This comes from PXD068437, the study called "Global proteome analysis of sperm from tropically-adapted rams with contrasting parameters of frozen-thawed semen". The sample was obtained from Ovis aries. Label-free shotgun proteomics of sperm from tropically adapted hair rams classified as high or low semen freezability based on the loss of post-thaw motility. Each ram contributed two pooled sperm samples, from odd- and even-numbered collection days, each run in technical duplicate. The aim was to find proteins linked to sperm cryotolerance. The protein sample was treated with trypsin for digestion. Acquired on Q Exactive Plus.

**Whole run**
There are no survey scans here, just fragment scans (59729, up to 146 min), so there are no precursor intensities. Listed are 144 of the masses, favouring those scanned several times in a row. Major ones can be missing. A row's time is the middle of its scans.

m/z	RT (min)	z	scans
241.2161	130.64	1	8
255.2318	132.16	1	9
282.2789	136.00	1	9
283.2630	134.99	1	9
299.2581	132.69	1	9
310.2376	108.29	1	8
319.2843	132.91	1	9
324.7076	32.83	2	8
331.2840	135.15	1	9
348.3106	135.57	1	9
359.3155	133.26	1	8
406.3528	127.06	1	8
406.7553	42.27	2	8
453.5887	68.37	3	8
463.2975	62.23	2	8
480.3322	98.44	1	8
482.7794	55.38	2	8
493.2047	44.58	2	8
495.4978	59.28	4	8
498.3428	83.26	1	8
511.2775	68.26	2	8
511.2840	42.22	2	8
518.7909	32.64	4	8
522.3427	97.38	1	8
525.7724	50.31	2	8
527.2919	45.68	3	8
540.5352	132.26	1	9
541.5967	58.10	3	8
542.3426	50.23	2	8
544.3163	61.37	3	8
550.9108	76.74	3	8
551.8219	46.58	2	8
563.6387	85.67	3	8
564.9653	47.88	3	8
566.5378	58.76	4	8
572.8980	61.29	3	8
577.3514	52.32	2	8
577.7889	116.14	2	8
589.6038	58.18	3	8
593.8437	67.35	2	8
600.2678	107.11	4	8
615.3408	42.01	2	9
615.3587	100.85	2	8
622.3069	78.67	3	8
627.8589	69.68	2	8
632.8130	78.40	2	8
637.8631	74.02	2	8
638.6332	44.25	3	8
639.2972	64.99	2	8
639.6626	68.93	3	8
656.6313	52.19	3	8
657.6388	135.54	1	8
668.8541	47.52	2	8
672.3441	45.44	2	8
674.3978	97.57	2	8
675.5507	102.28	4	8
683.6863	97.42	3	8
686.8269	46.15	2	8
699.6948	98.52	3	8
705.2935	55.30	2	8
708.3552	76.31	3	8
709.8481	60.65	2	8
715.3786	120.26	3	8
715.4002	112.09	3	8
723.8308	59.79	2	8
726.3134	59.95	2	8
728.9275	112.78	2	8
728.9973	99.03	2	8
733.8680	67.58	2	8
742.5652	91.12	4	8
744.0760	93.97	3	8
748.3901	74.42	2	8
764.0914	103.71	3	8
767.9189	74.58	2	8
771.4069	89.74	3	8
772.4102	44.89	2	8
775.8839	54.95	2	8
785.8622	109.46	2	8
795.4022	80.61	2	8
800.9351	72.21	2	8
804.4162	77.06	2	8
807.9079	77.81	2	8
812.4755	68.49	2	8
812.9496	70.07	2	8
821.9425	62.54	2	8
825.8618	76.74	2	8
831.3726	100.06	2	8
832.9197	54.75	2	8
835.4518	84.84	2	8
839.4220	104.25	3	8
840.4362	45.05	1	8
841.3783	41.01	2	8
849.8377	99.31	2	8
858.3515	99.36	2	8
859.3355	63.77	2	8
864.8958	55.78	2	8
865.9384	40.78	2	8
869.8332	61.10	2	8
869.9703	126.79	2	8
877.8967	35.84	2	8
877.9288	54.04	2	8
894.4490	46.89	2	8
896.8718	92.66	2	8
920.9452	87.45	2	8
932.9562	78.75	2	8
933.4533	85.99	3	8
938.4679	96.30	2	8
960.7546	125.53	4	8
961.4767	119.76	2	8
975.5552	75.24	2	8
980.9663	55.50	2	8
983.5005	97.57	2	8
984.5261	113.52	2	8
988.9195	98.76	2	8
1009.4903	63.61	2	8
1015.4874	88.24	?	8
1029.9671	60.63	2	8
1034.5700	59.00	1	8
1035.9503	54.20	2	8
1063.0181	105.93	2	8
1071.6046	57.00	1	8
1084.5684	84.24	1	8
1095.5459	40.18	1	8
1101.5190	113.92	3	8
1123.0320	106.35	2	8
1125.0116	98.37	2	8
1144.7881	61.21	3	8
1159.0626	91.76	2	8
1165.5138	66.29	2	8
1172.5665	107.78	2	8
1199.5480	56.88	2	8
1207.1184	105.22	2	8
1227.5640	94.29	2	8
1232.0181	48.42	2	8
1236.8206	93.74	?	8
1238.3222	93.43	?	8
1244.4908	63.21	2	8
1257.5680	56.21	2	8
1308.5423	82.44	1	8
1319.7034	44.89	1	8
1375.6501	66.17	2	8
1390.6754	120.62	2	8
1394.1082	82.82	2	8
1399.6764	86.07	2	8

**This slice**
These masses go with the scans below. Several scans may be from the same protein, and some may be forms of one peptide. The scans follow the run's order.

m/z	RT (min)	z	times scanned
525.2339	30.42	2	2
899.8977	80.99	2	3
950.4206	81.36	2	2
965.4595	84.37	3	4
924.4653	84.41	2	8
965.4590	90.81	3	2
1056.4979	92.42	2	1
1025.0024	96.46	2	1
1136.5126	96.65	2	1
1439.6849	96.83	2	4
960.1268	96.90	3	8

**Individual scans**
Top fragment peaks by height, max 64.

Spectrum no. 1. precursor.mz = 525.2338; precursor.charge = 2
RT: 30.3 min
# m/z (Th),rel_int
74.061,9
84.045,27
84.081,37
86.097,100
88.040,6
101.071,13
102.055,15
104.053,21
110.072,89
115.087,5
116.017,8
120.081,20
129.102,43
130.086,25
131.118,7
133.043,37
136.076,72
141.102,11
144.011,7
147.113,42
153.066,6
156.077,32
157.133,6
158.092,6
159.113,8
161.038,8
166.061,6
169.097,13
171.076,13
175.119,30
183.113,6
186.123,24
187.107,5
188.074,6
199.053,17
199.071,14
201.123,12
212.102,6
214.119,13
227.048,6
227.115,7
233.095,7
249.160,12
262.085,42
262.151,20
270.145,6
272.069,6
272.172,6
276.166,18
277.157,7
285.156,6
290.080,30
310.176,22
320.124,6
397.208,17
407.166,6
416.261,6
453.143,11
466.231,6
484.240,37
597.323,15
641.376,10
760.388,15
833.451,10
What each peak is: y1 at 147.113; y2 at 310.176; y3 at 397.208; y4 at 484.240; y5 at 597.323; y6 at 760.388; b2 at 290.080; b3 at 453.143; y1-H2O at 129.102; y1-NH3 at 130.086; y4-H2O at 466.231; b2-H2O at 272.069; a1 at 133.043; a2 at 262.085; internal IS-H2O at 183.113; internal IS at 201.123; internal YI-CO at 249.160; internal YI at 277.157; imm. E-H2O at 84.045; imm. K-NH3 at 84.081; imm. L/I at 86.097; imm. E at 102.055; imm. Y at 136.076
Match: C(+57.02)EYISSYK - 0.99
From: Inactive ribonuclease-like protein 9 (JEQ12_017984, A0A836D054)

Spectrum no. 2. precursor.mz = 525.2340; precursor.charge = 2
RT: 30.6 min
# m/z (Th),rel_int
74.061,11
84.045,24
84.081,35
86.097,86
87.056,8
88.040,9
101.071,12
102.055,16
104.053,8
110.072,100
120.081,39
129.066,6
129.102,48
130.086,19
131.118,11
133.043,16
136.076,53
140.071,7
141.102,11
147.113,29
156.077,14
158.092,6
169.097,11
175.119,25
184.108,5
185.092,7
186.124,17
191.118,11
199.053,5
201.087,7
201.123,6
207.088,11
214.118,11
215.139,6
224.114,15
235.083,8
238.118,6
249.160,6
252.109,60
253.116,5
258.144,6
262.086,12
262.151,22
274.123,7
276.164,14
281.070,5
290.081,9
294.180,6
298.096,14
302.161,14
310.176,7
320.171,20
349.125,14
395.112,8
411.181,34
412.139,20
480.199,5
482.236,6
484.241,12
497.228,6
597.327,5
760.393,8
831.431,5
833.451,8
Same precursor as scan 1 and at about the same time. The peaks in common include that scan's b2, y1, y2, y4, y5 and y6.
What each peak is: y1 at 147.113; y2 at 310.176; y4 at 484.241; y5 at 597.327; y6 at 760.393; b2 at 290.081; y1-H2O at 129.102; y1-NH3 at 130.086; a1 at 133.043; a2 at 262.086; imm. E-H2O at 84.045; imm. K-NH3 at 84.081; imm. L/I at 86.097; imm. E at 102.055; imm. Y at 136.076
Match: C(+57.02)EYISSYK - 0.80
From: Inactive ribonuclease-like protein 9 (JEQ12_017984, A0A836D054), if the peptide is right

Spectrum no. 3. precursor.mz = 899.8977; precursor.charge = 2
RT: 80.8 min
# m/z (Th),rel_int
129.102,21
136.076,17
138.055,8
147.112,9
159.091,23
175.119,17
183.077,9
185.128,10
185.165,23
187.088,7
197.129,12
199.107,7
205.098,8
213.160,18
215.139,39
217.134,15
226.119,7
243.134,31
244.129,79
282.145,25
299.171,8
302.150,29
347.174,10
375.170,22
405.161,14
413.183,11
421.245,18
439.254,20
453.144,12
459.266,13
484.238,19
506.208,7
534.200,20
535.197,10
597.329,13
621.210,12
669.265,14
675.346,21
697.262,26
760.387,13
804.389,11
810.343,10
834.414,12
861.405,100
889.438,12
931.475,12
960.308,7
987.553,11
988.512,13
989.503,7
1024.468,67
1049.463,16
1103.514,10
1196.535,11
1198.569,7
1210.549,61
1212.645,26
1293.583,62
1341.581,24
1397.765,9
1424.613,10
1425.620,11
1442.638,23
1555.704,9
Against scan 1, the neutral mass is about 749.33 Da heavier. Shared peaks include scan 1's y1, y4, y5 and y6.
What each peak is: y1 at 147.112; y4 at 484.238; y5 at 597.329; y6 at 760.387; y7 at 889.438; y8 at 1049.463; y9 at 1196.535; y10 at 1293.583; y11 at 1424.613; b3 at 244.129; b4 at 375.170; b5 at 506.208; y1-H2O at 129.102; b3-H2O at 226.119; a4 at 347.174; internal PFC(+57.02) at 405.161; internal C(+57.02)EY at 453.144; internal PFC(+57.02)E at 534.200; internal PFC(+57.02)EY at 697.262; imm. Y at 136.076; y11 M+1 at 1425.620
Match: SGVMMPFC(+57.02)EYISSYK - 0.99
From: Inactive ribonuclease-like protein 9 (JEQ12_017984, A0A836D054)

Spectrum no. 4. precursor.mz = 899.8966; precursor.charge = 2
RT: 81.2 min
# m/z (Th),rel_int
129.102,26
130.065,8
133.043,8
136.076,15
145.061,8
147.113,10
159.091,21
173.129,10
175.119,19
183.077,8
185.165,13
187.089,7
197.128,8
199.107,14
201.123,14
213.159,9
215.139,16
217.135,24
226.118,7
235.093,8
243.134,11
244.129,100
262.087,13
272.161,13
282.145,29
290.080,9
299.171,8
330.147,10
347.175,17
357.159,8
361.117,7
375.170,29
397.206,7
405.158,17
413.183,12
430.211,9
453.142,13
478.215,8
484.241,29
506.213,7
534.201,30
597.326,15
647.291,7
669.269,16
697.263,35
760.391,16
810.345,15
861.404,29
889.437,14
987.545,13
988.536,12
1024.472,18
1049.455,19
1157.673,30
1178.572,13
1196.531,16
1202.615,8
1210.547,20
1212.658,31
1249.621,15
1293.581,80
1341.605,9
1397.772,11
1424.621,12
The same precursor as scan 3 and at about the same time. Shared peaks include that scan's y4, y5, y6, y7, y8, y9, y10 and y11.
What each peak is: y1 at 147.113; y3 at 397.206; y4 at 484.241; y5 at 597.326; y6 at 760.391; y7 at 889.437; y8 at 1049.455; y9 at 1196.531; y10 at 1293.581; y10++ at 647.291; y11 at 1424.621; b2 at 145.061; b3 at 244.129; b4 at 375.170; b5 at 506.213; y1-H2O at 129.102; b3-H2O at 226.118; b4-H2O at 357.159; a4 at 347.175; a5 at 478.215; internal PFC(+57.02) at 405.158; internal C(+57.02)EY at 453.142; internal PFC(+57.02)E at 534.201; internal PFC(+57.02)EY at 697.263; internal PFC(+57.02)EYI at 810.345; imm. C(cam) at 133.043; imm. Y at 136.076
Match: SGVMMPFC(+57.02)EYISSYK - 0.99
From: Inactive ribonuclease-like protein 9 (JEQ12_017984, A0A836D054)

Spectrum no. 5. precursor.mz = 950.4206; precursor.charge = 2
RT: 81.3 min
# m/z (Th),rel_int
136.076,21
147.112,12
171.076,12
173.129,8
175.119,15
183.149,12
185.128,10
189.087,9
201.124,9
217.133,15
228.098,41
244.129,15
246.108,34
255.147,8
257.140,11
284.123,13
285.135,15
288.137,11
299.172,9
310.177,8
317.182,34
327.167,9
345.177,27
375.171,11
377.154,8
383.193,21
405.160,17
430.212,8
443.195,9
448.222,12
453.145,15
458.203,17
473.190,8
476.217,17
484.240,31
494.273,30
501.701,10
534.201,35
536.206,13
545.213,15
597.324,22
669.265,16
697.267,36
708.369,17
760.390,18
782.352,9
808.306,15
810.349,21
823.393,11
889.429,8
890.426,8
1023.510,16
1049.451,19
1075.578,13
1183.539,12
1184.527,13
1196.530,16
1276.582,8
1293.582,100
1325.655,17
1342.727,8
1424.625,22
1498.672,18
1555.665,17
Compared with scan 3, this peptide measures about 101.05 Da heavier. Shared peaks include scan 3's y4, y5, y6, y7, y8, y9, y10 and y11. Moved by the same mass: scan 3's b3 to 345.177 (b4 here), b4 to 476.217 (b5 here).
What each peak is: y1 at 147.112; y2 at 310.177; y4 at 484.240; y5 at 597.324; y6 at 760.390; y7 at 889.429; y8 at 1049.451; y9 at 1196.530; y10 at 1293.582; y11 at 1424.625; y12 at 1555.665; b2 at 189.087; b3 at 246.108; b4 at 345.177; b5 at 476.217; b2-H2O at 171.076; b3-H2O at 228.098; b4-H2O at 327.167; b5-H2O at 458.203; a4 at 317.182; a5 at 448.222; internal IS-CO at 173.129; internal IS at 201.124; internal SGV at 244.129; internal GVM at 288.137; internal SGVM at 375.171; internal PFC(+57.02) at 405.160; internal C(+57.02)EY at 453.145; internal PFC(+57.02)E at 534.201; internal PFC(+57.02)EY at 697.267; internal PFC(+57.02)EYI at 810.349; imm. Y at 136.076; y7 M+1 at 890.426
Match: TSGVMMPFC(+57.02)EYISSYK - 0.99
From: Inactive ribonuclease-like protein 9 (JEQ12_017984, A0A836D054)

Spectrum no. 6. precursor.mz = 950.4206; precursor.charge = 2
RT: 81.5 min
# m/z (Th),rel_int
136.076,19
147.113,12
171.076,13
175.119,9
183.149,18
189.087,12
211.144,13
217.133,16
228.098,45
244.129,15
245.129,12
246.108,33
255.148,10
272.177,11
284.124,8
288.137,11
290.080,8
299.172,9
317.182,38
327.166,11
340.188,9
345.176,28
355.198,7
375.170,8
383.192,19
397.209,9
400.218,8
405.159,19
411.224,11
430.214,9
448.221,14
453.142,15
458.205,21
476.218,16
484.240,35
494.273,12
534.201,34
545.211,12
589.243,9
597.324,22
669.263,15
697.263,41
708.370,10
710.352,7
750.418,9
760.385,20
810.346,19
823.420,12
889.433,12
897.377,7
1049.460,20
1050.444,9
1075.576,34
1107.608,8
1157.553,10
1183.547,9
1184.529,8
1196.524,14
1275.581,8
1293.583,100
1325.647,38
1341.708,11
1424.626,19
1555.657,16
Same precursor as scan 5 and at about the same time. Shared peaks include that scan's y5, y6, y7, y8, y9, y10, y11 and y12.
What each peak is: y1 at 147.113; y3 at 397.209; y4 at 484.240; y5 at 597.324; y6 at 760.385; y7 at 889.433; y8 at 1049.460; y9 at 1196.524; y10 at 1293.583; y11 at 1424.626; y12 at 1555.657; b2 at 189.087; b3 at 246.108; b4 at 345.176; b5 at 476.218; y10-H2O at 1275.581; b2-H2O at 171.076; b3-H2O at 228.098; b4-H2O at 327.166; b5-H2O at 458.205; b6-H2O at 589.243; a4 at 317.182; a5 at 448.221; internal PF-CO at 217.133; internal SGV at 244.129; internal PF at 245.129; internal GVM at 288.137; internal C(+57.02)E at 290.080; internal SGVM at 375.170; internal PFC(+57.02) at 405.159; internal C(+57.02)EY at 453.142; internal PFC(+57.02)E at 534.201; internal PFC(+57.02)EY at 697.263; internal PFC(+57.02)EYI at 810.346; imm. Y at 136.076
Match: TSGVMMPFC(+57.02)EYISSYK - 0.99
From: Inactive ribonuclease-like protein 9 (JEQ12_017984, A0A836D054)

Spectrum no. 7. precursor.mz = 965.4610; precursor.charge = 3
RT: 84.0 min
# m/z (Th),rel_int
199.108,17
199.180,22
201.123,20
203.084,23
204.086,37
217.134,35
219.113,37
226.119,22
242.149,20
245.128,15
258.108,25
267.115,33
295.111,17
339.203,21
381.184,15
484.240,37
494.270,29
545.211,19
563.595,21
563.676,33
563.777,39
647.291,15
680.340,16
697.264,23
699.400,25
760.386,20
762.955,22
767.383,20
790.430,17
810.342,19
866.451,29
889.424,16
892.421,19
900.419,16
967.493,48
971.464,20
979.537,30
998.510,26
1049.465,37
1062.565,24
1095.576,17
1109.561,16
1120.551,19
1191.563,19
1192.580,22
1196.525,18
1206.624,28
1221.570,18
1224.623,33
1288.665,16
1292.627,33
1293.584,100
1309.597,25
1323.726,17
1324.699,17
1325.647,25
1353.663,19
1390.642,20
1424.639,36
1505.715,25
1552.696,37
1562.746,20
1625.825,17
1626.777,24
Relative to scan 5, the neutral mass is about 994.53 Da heavier. The peaks in common include that scan's y4, y6, y7, y8, y9, y10 and y11.
What each peak is: y3++ at 199.108; y4 at 484.240; y6 at 760.386; y7 at 889.424; y8 at 1049.465; y9 at 1196.525; y10 at 1293.584; y10++ at 647.291; y11 at 1424.639; b7 at 767.383; b8 at 866.451; b9 at 979.537; b12 at 1224.623; b13 at 1323.726; b10-H2O at 1062.565; b12-H2O at 1206.624; a2 at 199.180; internal SGVH at 381.184; internal PFC(+57.02)EY at 697.264; internal PFC(+57.02)EYI at 810.342
Match: IISGVHC(+57.02)VLTSGVM(+15.99)MPFC(+57.02)EYISSYK - 0.80; alternatively IISGVHC(+57.02)VLTSGVMM(+15.99)PFC(+57.02)EYISSYK - 0.15
Localization is not certain.
From: Inactive ribonuclease-like protein 9 (JEQ12_017984, A0A836D054)

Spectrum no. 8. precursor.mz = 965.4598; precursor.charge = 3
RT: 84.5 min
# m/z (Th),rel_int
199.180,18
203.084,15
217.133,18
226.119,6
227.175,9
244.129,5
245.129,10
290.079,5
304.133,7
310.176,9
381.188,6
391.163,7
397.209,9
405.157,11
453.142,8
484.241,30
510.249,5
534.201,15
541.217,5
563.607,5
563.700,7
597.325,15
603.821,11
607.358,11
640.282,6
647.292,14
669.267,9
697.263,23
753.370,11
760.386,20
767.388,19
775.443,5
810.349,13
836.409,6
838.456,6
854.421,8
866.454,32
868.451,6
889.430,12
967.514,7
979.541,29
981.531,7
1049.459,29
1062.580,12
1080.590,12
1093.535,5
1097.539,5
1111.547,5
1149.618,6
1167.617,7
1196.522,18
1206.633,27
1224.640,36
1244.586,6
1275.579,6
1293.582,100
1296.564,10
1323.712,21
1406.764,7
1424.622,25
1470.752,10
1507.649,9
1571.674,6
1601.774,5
Against scan 5, this peptide measures about 994.53 Da heavier. Shared peaks include that scan's y4, y5, y6, y7, y8, y9, y10 and y11. Moved by the same mass: that scan's b5 to 1470.752 (b14 here).
What each peak is: y2 at 310.176; y3 at 397.209; y4 at 484.241; y5 at 597.325; y6 at 760.386; y7 at 889.430; y8 at 1049.459; y9 at 1196.522; y10 at 1293.582; y10++ at 647.292; y11 at 1424.622; y12 at 1571.674; b2 at 227.175; b6 at 607.358; b7 at 767.388; b8 at 866.454; b9 at 979.541; b10 at 1080.590; b11 at 1167.617; b12 at 1224.640; b13 at 1323.712; b14 at 1470.752; b15 at 1601.774; y10-H2O at 1275.579; b10-H2O at 1062.580; b11-H2O at 1149.618; b12-H2O at 1206.633; b12-H2O++ at 603.821; a2 at 199.180; a8 at 838.456; internal PF-CO at 217.133; internal SGV-H2O at 226.119; internal SGV at 244.129; internal PF at 245.129; internal C(+57.02)E at 290.079; internal GVM(+15.99) at 304.133; internal SGVH at 381.188; internal SGVM(+15.99) at 391.163; internal PFC(+57.02) at 405.157; internal C(+57.02)EY at 453.142; internal HC(+57.02)VL at 510.249; internal PFC(+57.02)E at 534.201; internal PFC(+57.02)EY at 697.263; internal PFC(+57.02)EYI at 810.349
Match: IISGVHC(+57.02)VLTSGVM(+15.99)MPFC(+57.02)EYISSYK - 0.98
From: Inactive ribonuclease-like protein 9 (JEQ12_017984, A0A836D054)

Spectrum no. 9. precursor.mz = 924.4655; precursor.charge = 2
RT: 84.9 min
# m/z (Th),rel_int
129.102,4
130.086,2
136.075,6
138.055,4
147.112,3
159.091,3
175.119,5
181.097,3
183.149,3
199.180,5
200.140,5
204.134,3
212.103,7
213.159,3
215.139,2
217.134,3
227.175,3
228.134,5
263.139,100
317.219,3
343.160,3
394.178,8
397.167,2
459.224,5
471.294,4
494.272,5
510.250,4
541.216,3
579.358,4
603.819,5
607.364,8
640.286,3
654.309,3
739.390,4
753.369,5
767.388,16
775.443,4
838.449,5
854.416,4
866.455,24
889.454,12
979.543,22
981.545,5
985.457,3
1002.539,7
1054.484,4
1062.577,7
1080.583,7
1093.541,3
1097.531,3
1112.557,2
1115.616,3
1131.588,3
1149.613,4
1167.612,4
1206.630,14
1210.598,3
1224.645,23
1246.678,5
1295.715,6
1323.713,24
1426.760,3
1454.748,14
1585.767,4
Relative to scan 8, this peptide measures about 1046.44 Da lighter. Recurring here: scan 8's b6, b7, b8, b9, b10, b11, b12 and b13.
What each peak is: y2 at 263.139; y3 at 394.178; b2 at 227.175; b6 at 607.364; b7 at 767.388; b8 at 866.455; b9 at 979.543; b10 at 1080.583; b11 at 1167.612; b12 at 1224.645; b13 at 1323.713; b14 at 1454.748; b15 at 1585.767; b10-H2O at 1062.577; b11-H2O at 1149.613; b12-H2O at 1206.630; b12-H2O++ at 603.819; a2 at 199.180; a6 at 579.358; a7 at 739.390; a13 at 1295.715; a14 at 1426.760; internal VL at 213.159; internal LT at 215.139; internal VHC(+57.02) at 397.167; internal HC(+57.02)VL at 510.250
Match: IISGVHC(+57.02)VLTSGVMMPF - 0.99
From: Inactive ribonuclease-like protein 9 (JEQ12_017984, A0A836D054)

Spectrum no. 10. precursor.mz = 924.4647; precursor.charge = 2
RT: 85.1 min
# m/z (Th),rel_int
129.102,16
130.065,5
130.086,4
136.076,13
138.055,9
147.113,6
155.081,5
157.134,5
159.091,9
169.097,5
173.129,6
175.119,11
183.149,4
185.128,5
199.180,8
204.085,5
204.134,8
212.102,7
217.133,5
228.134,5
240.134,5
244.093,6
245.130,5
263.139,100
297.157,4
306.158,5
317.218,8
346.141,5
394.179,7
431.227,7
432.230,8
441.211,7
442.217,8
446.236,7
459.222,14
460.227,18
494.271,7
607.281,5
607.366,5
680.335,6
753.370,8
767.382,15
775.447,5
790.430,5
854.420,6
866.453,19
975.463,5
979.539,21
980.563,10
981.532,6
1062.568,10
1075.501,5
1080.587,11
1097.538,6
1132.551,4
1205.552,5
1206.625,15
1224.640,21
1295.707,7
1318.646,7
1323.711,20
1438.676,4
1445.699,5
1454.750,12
Same precursor as scan 9 and at about the same time. Shared peaks include that scan's b8, b9, b10, b12, b13, b14, y2 and y3.
What each peak is: y2 at 263.139; y3 at 394.179; b7 at 767.382; b8 at 866.453; b9 at 979.539; b10 at 1080.587; b12 at 1224.640; b13 at 1323.711; b14 at 1454.750; y2-H2O at 245.130; b10-H2O at 1062.568; b12-H2O at 1206.625; a2 at 199.180; a13 at 1295.707
Match: IISGVHC(+57.02)VLTSGVMMPF - 0.99
From: Inactive ribonuclease-like protein 9 (JEQ12_017984, A0A836D054)

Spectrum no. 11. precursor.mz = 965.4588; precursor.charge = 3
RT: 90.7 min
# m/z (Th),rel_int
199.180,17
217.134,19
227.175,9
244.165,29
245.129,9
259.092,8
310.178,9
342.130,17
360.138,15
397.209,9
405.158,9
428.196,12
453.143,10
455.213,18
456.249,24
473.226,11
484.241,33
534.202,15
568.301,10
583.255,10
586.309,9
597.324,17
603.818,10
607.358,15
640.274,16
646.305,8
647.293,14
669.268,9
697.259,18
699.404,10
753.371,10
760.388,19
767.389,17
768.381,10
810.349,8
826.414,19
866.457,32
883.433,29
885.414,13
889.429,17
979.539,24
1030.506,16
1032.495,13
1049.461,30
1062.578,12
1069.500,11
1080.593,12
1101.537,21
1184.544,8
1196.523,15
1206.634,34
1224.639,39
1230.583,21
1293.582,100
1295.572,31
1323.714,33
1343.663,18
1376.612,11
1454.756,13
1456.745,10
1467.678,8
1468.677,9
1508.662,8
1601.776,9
The same precursor as scan 8, but 6 min later. A modification may sit on another residue here, which would move the fragments between the two sites. Recurring here: scan 8's y4, y5, y6, y7, y8, y9, y10 and y10++.
What each peak is: y2 at 310.178; y3 at 397.209; y4 at 484.241; y5 at 597.324; y6 at 760.388; y7 at 889.429; y8 at 1049.461; y9 at 1196.523; y10 at 1293.582; y10++ at 647.293; b2 at 227.175; b6 at 607.358; b7 at 767.389; b8 at 866.457; b9 at 979.539; b10 at 1080.593; b12 at 1224.639; b13 at 1323.714; b14 at 1454.756; b15 at 1601.776; y11-CH4SO at 1376.612; b10-H2O at 1062.578; b12-H2O at 1206.634; b12-H2O++ at 603.818; a2 at 199.180; internal PF-CO at 217.134; internal PF at 245.129; internal PFC(+57.02) at 405.158; internal C(+57.02)EY at 453.143; internal PFC(+57.02)E at 534.202; internal PFC(+57.02)EYI at 810.349
Match: IISGVHC(+57.02)VLTSGVMM(+15.99)PFC(+57.02)EYISSYK - 0.90; alternatively IISGVHC(+57.02)VLTSGVM(+15.99)MPFC(+57.02)EYISSYK - 0.10
Localization is not certain.
From: Inactive ribonuclease-like protein 9 (JEQ12_017984, A0A836D054)

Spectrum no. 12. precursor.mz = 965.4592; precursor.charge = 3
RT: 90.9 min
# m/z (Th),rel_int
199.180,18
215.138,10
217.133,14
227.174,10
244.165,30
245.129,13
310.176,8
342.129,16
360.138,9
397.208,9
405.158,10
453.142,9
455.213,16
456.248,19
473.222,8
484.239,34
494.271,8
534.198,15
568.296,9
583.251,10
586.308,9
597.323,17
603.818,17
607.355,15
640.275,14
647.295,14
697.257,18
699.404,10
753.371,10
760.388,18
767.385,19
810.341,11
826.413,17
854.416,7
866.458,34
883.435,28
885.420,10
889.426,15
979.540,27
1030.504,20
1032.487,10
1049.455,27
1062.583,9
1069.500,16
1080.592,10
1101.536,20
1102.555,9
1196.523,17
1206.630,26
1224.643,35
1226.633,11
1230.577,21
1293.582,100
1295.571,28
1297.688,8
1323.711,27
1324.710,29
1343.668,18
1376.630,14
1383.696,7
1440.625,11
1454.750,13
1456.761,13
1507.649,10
Same precursor as scan 11 and at about the same time. Shared peaks include that scan's y4, y5, y6, y7, y8, y9, y10 and y10++.
What each peak is: y2 at 310.176; y3 at 397.208; y4 at 484.239; y5 at 597.323; y6 at 760.388; y7 at 889.426; y8 at 1049.455; y9 at 1196.523; y10 at 1293.582; y10++ at 647.295; y11 at 1440.625; b2 at 227.174; b6 at 607.355; b7 at 767.385; b8 at 866.458; b9 at 979.540; b10 at 1080.592; b12 at 1224.643; b13 at 1323.711; b14 at 1454.750; b10-H2O at 1062.583; b12-H2O at 1206.630; b12-H2O++ at 603.818; a2 at 199.180; internal LT at 215.138; internal PF-CO at 217.133; internal PF at 245.129; internal PFC(+57.02) at 405.158; internal C(+57.02)EY at 453.142; internal PFC(+57.02)E at 534.198; b13 M+1 at 1324.710
Match: IISGVHC(+57.02)VLTSGVMM(+15.99)PFC(+57.02)EYISSYK - 0.98
From: Inactive ribonuclease-like protein 9 (JEQ12_017984, A0A836D054)

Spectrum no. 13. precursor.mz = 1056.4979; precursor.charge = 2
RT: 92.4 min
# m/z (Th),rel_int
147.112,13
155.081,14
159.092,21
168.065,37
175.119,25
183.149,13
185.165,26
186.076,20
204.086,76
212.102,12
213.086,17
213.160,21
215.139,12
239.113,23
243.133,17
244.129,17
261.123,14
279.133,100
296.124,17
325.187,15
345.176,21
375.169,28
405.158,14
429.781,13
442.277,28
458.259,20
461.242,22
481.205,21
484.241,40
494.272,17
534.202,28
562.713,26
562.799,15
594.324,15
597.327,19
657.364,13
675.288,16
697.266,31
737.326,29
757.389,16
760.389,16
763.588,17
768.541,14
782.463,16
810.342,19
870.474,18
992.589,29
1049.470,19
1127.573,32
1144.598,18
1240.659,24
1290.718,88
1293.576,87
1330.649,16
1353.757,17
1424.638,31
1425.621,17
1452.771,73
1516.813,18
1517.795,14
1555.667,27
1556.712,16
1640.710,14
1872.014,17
Against scan 5, this peptide measures about 212.15 Da heavier. Shared peaks include scan 5's y1, y4, y5, y6, y8, y10, y11 and y12. Shifted by that mass: scan 5's b3 to 458.259 (b5 here).
What each peak is: y1 at 147.112; y4 at 484.241; y5 at 597.327; y6 at 760.389; y8 at 1049.470; y10 at 1293.576; y11 at 1424.638; y12 at 1555.667; b2 at 213.160; b5 at 458.259; a2 at 185.165
Match: VLTSGVMMPFC(+57.02)EYISSYK - 0.99
From: Inactive ribonuclease-like protein 9 (JEQ12_017984, A0A836D054)

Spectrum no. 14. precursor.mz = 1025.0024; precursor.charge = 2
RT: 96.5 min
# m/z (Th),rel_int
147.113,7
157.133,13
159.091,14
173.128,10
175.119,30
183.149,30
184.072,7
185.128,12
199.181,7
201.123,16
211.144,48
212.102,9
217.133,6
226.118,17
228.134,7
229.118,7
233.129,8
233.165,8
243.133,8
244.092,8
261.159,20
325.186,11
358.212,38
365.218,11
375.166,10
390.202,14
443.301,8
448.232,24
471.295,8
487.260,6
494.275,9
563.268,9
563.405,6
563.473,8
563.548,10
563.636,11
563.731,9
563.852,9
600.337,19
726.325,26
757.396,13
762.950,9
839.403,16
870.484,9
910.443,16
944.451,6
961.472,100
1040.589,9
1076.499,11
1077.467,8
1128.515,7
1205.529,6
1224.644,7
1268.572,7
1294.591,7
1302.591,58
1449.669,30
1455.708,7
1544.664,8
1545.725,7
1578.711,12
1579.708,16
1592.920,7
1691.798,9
What each peak is: y1 at 175.119; y8 at 961.472; y9 at 1076.499; y10 at 1205.529; y11 at 1302.591; y12 at 1449.669; y13 at 1578.711; y14 at 1691.798; b2 at 211.144; b3 at 358.212; b4 at 471.295; b5 at 600.337; y8-NH3 at 944.451; a2 at 183.149; a4 at 443.301; internal TV-CO at 173.128; internal TV at 201.123; internal LF-CO at 233.165; internal LE at 243.133; internal LF at 261.159; internal STW at 375.166; internal FLE at 390.202; imm. W at 159.091; y13 M+1 at 1579.708
Match: PLFLEFPEDPSTWTVDR - 0.99
From: Lysosomal alpha-glucosidase (JEQ12_002517, A0A836CXM5)

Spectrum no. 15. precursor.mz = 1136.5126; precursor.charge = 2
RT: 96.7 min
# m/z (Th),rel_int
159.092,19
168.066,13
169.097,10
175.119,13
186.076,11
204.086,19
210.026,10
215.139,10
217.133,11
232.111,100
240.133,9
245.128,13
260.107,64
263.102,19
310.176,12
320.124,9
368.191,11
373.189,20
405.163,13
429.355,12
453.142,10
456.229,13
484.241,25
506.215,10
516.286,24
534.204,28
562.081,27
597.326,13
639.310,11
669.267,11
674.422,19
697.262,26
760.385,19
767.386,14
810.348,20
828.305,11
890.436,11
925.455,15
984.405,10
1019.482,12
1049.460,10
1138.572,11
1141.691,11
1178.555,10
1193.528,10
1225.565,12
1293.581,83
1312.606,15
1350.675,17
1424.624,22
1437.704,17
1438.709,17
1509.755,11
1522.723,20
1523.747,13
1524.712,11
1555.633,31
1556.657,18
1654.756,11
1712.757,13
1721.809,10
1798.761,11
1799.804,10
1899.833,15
Relative to scan 13, the neutral mass is about 160.03 Da heavier. Shared peaks include scan 13's y4, y5, y6, y8, y10 and y11. Shifted by that mass: that scan's b2 to 373.189 (b3 here).
What each peak is: y2 at 310.176; y4 at 484.241; y5 at 597.326; y6 at 760.385; y8 at 1049.460; y10 at 1293.581; y11 at 1424.624; y16 at 1899.833; b2 at 260.107; b3 at 373.189; b4-H2O at 456.229; a2 at 232.111; internal C(+57.02)EY at 453.142; internal PFC(+57.02)E at 534.204; internal PFC(+57.02)EY at 697.262; internal PFC(+57.02)EYI at 810.348
Match: C(+57.02)VLTSGVMMPFC(+57.02)EYISSYK - 0.99
From: Inactive ribonuclease-like protein 9 (JEQ12_017984, A0A836D054)

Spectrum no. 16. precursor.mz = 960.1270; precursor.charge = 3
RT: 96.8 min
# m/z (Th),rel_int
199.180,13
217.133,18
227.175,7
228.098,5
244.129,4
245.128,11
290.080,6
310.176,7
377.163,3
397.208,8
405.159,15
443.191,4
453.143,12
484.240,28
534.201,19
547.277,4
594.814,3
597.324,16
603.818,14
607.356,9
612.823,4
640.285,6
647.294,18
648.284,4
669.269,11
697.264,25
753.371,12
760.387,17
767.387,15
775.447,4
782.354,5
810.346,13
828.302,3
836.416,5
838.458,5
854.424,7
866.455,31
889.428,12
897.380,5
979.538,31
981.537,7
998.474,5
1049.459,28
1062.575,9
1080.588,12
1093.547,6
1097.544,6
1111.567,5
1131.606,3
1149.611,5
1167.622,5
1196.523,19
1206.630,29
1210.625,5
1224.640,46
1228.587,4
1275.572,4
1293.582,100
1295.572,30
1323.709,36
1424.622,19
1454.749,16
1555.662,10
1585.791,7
Compared with scan 11, the neutral mass is about 16.00 Da lighter. Recurring here: scan 11's y4, y5, y6, y7, y8, y9, y10 and y10++. Moved by the same mass: that scan's b15 to 1585.791.
What each peak is: y2 at 310.176; y3 at 397.208; y4 at 484.240; y5 at 597.324; y6 at 760.387; y7 at 889.428; y8 at 1049.459; y9 at 1196.523; y10 at 1293.582; y10++ at 647.294; y11 at 1424.622; y12 at 1555.662; b2 at 227.175; b6 at 607.356; b7 at 767.387; b8 at 866.455; b9 at 979.538; b10 at 1080.588; b11 at 1167.622; b12 at 1224.640; b12++ at 612.823; b13 at 1323.709; b14 at 1454.749; b15 at 1585.791; y10-H2O at 1275.572; b10-H2O at 1062.575; b11-H2O at 1149.611; b12-H2O at 1206.630; b12-H2O++ at 603.818; a2 at 199.180; a8 at 838.458; internal PF-CO at 217.133; internal SGV at 244.129; internal PF at 245.128; internal C(+57.02)E at 290.080; internal PFC(+57.02) at 405.159; internal C(+57.02)EY at 453.143; internal PFC(+57.02)E at 534.201; internal PFC(+57.02)EY at 697.264; internal PFC(+57.02)EYI at 810.346
Match: IISGVHC(+57.02)VLTSGVMMPFC(+57.02)EYISSYK - 0.99
From: Inactive ribonuclease-like protein 9 (JEQ12_017984, A0A836D054)

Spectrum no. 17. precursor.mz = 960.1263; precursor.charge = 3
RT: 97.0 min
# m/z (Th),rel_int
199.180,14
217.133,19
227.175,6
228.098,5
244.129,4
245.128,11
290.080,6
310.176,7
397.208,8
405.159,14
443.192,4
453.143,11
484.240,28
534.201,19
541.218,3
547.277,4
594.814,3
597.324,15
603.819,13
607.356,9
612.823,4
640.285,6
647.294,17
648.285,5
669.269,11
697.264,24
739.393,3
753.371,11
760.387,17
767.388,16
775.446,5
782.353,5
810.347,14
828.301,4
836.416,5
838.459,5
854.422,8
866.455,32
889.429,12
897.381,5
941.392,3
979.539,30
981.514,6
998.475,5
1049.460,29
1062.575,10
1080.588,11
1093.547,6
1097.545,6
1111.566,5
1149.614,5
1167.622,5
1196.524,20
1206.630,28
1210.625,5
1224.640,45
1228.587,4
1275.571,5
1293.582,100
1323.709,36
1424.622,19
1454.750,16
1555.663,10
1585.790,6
The same precursor as scan 16 and at about the same time. Recurring here: that scan's y6, y7, y8, y9, y10, y10++, y11 and y12.
What each peak is: y2 at 310.176; y3 at 397.208; y4 at 484.240; y5 at 597.324; y6 at 760.387; y7 at 889.429; y8 at 1049.460; y9 at 1196.524; y10 at 1293.582; y10++ at 647.294; y11 at 1424.622; y12 at 1555.663; b2 at 227.175; b6 at 607.356; b7 at 767.388; b8 at 866.455; b9 at 979.539; b10 at 1080.588; b11 at 1167.622; b12 at 1224.640; b12++ at 612.823; b13 at 1323.709; b14 at 1454.750; b15 at 1585.790; y10-H2O at 1275.571; b10-H2O at 1062.575; b11-H2O at 1149.614; b12-H2O at 1206.630; b12-H2O++ at 603.819; a2 at 199.180; a7 at 739.393; a8 at 838.459; internal PF-CO at 217.133; internal SGV at 244.129; internal PF at 245.128; internal C(+57.02)E at 290.080; internal PFC(+57.02) at 405.159; internal C(+57.02)EY at 453.143; internal PFC(+57.02)E at 534.201; internal PFC(+57.02)EY at 697.264; internal PFC(+57.02)EYI at 810.347
Match: IISGVHC(+57.02)VLTSGVMMPFC(+57.02)EYISSYK - 0.99
From: Inactive ribonuclease-like protein 9 (JEQ12_017984, A0A836D054)

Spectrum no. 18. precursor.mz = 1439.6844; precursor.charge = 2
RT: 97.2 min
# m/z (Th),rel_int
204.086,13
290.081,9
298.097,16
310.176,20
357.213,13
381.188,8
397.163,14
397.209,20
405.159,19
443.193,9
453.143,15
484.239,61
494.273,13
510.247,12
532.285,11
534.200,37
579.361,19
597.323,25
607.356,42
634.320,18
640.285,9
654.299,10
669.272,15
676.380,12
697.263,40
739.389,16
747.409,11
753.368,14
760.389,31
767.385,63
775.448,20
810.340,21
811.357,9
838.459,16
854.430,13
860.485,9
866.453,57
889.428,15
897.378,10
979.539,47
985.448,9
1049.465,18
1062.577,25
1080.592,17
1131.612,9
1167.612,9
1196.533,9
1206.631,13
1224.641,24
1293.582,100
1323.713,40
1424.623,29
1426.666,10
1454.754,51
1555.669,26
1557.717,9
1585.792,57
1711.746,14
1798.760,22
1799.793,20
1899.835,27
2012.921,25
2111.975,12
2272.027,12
The same neutral mass as scan 17, in a different charge state and at about the same time. The peaks in common include that scan's y5, y6, y7, y8, y9, y10, y11 and y12.
What each peak is: y2 at 310.176; y3 at 397.209; y4 at 484.239; y5 at 597.323; y6 at 760.389; y7 at 889.428; y8 at 1049.465; y9 at 1196.533; y10 at 1293.582; y11 at 1424.623; y12 at 1555.669; y14 at 1711.746; y15 at 1798.760; y16 at 1899.835; y17 at 2012.921; y18 at 2111.975; y19 at 2272.027; b6 at 607.356; b7 at 767.385; b8 at 866.453; b9 at 979.539; b10 at 1080.592; b11 at 1167.612; b12 at 1224.641; b13 at 1323.713; b14 at 1454.754; b15 at 1585.792; b10-H2O at 1062.577; b12-H2O at 1206.631; a6 at 579.361; a7 at 739.389; a8 at 838.459; internal C(+57.02)E at 290.081; internal HC(+57.02) at 298.097; internal ISGV at 357.213; internal SGVH at 381.188; internal VHC(+57.02) at 397.163; internal PFC(+57.02) at 405.159; internal C(+57.02)EY at 453.143; internal HC(+57.02)VL at 510.247; internal PFC(+57.02)E at 534.200; internal PFC(+57.02)EY at 697.263
Match: IISGVHC(+57.02)VLTSGVMMPFC(+57.02)EYISSYK - 0.99
From: Inactive ribonuclease-like protein 9 (JEQ12_017984, A0A836D054)

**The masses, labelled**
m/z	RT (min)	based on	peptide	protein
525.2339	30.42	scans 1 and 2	C(+57.02)EYISSYK	Inactive ribonuclease-like protein 9 (A0A836D054)
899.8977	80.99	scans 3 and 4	SGVMMPFC(+57.02)EYISSYK	Inactive ribonuclease-like protein 9 (A0A836D054)
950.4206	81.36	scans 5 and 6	TSGVMMPFC(+57.02)EYISSYK	Inactive ribonuclease-like protein 9 (A0A836D054)
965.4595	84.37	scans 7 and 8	IISGVHC(+57.02)VLTSGVM(+15.99)MPFC(+57.02)EYISSYK	Inactive ribonuclease-like protein 9 (A0A836D054)
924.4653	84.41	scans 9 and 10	IISGVHC(+57.02)VLTSGVMMPF	Inactive ribonuclease-like protein 9 (A0A836D054)
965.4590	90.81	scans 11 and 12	IISGVHC(+57.02)VLTSGVMM(+15.99)PFC(+57.02)EYISSYK	Inactive ribonuclease-like protein 9 (A0A836D054)
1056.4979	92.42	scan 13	VLTSGVMMPFC(+57.02)EYISSYK	Inactive ribonuclease-like protein 9 (A0A836D054)
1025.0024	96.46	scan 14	PLFLEFPEDPSTWTVDR	Lysosomal alpha-glucosidase (A0A836CXM5)
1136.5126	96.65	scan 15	C(+57.02)VLTSGVMMPFC(+57.02)EYISSYK	Inactive ribonuclease-like protein 9 (A0A836D054)
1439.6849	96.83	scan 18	IISGVHC(+57.02)VLTSGVMMPFC(+57.02)EYISSYK	Inactive ribonuclease-like protein 9 (A0A836D054)
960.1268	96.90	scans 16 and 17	IISGVHC(+57.02)VLTSGVMMPFC(+57.02)EYISSYK	Inactive ribonuclease-like protein 9 (A0A836D054)

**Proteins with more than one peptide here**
- Scans 1, 3, 4, 5, 6, 7, 8, 9, 10, 11, 12, 13, 15, 16, 17 and 18: 7 peptides of Inactive ribonuclease-like protein 9 (JEQ12_017984, A0A836D054). These scans cover residues 424-448 of its 476 residues. Scan 2 may belong here too.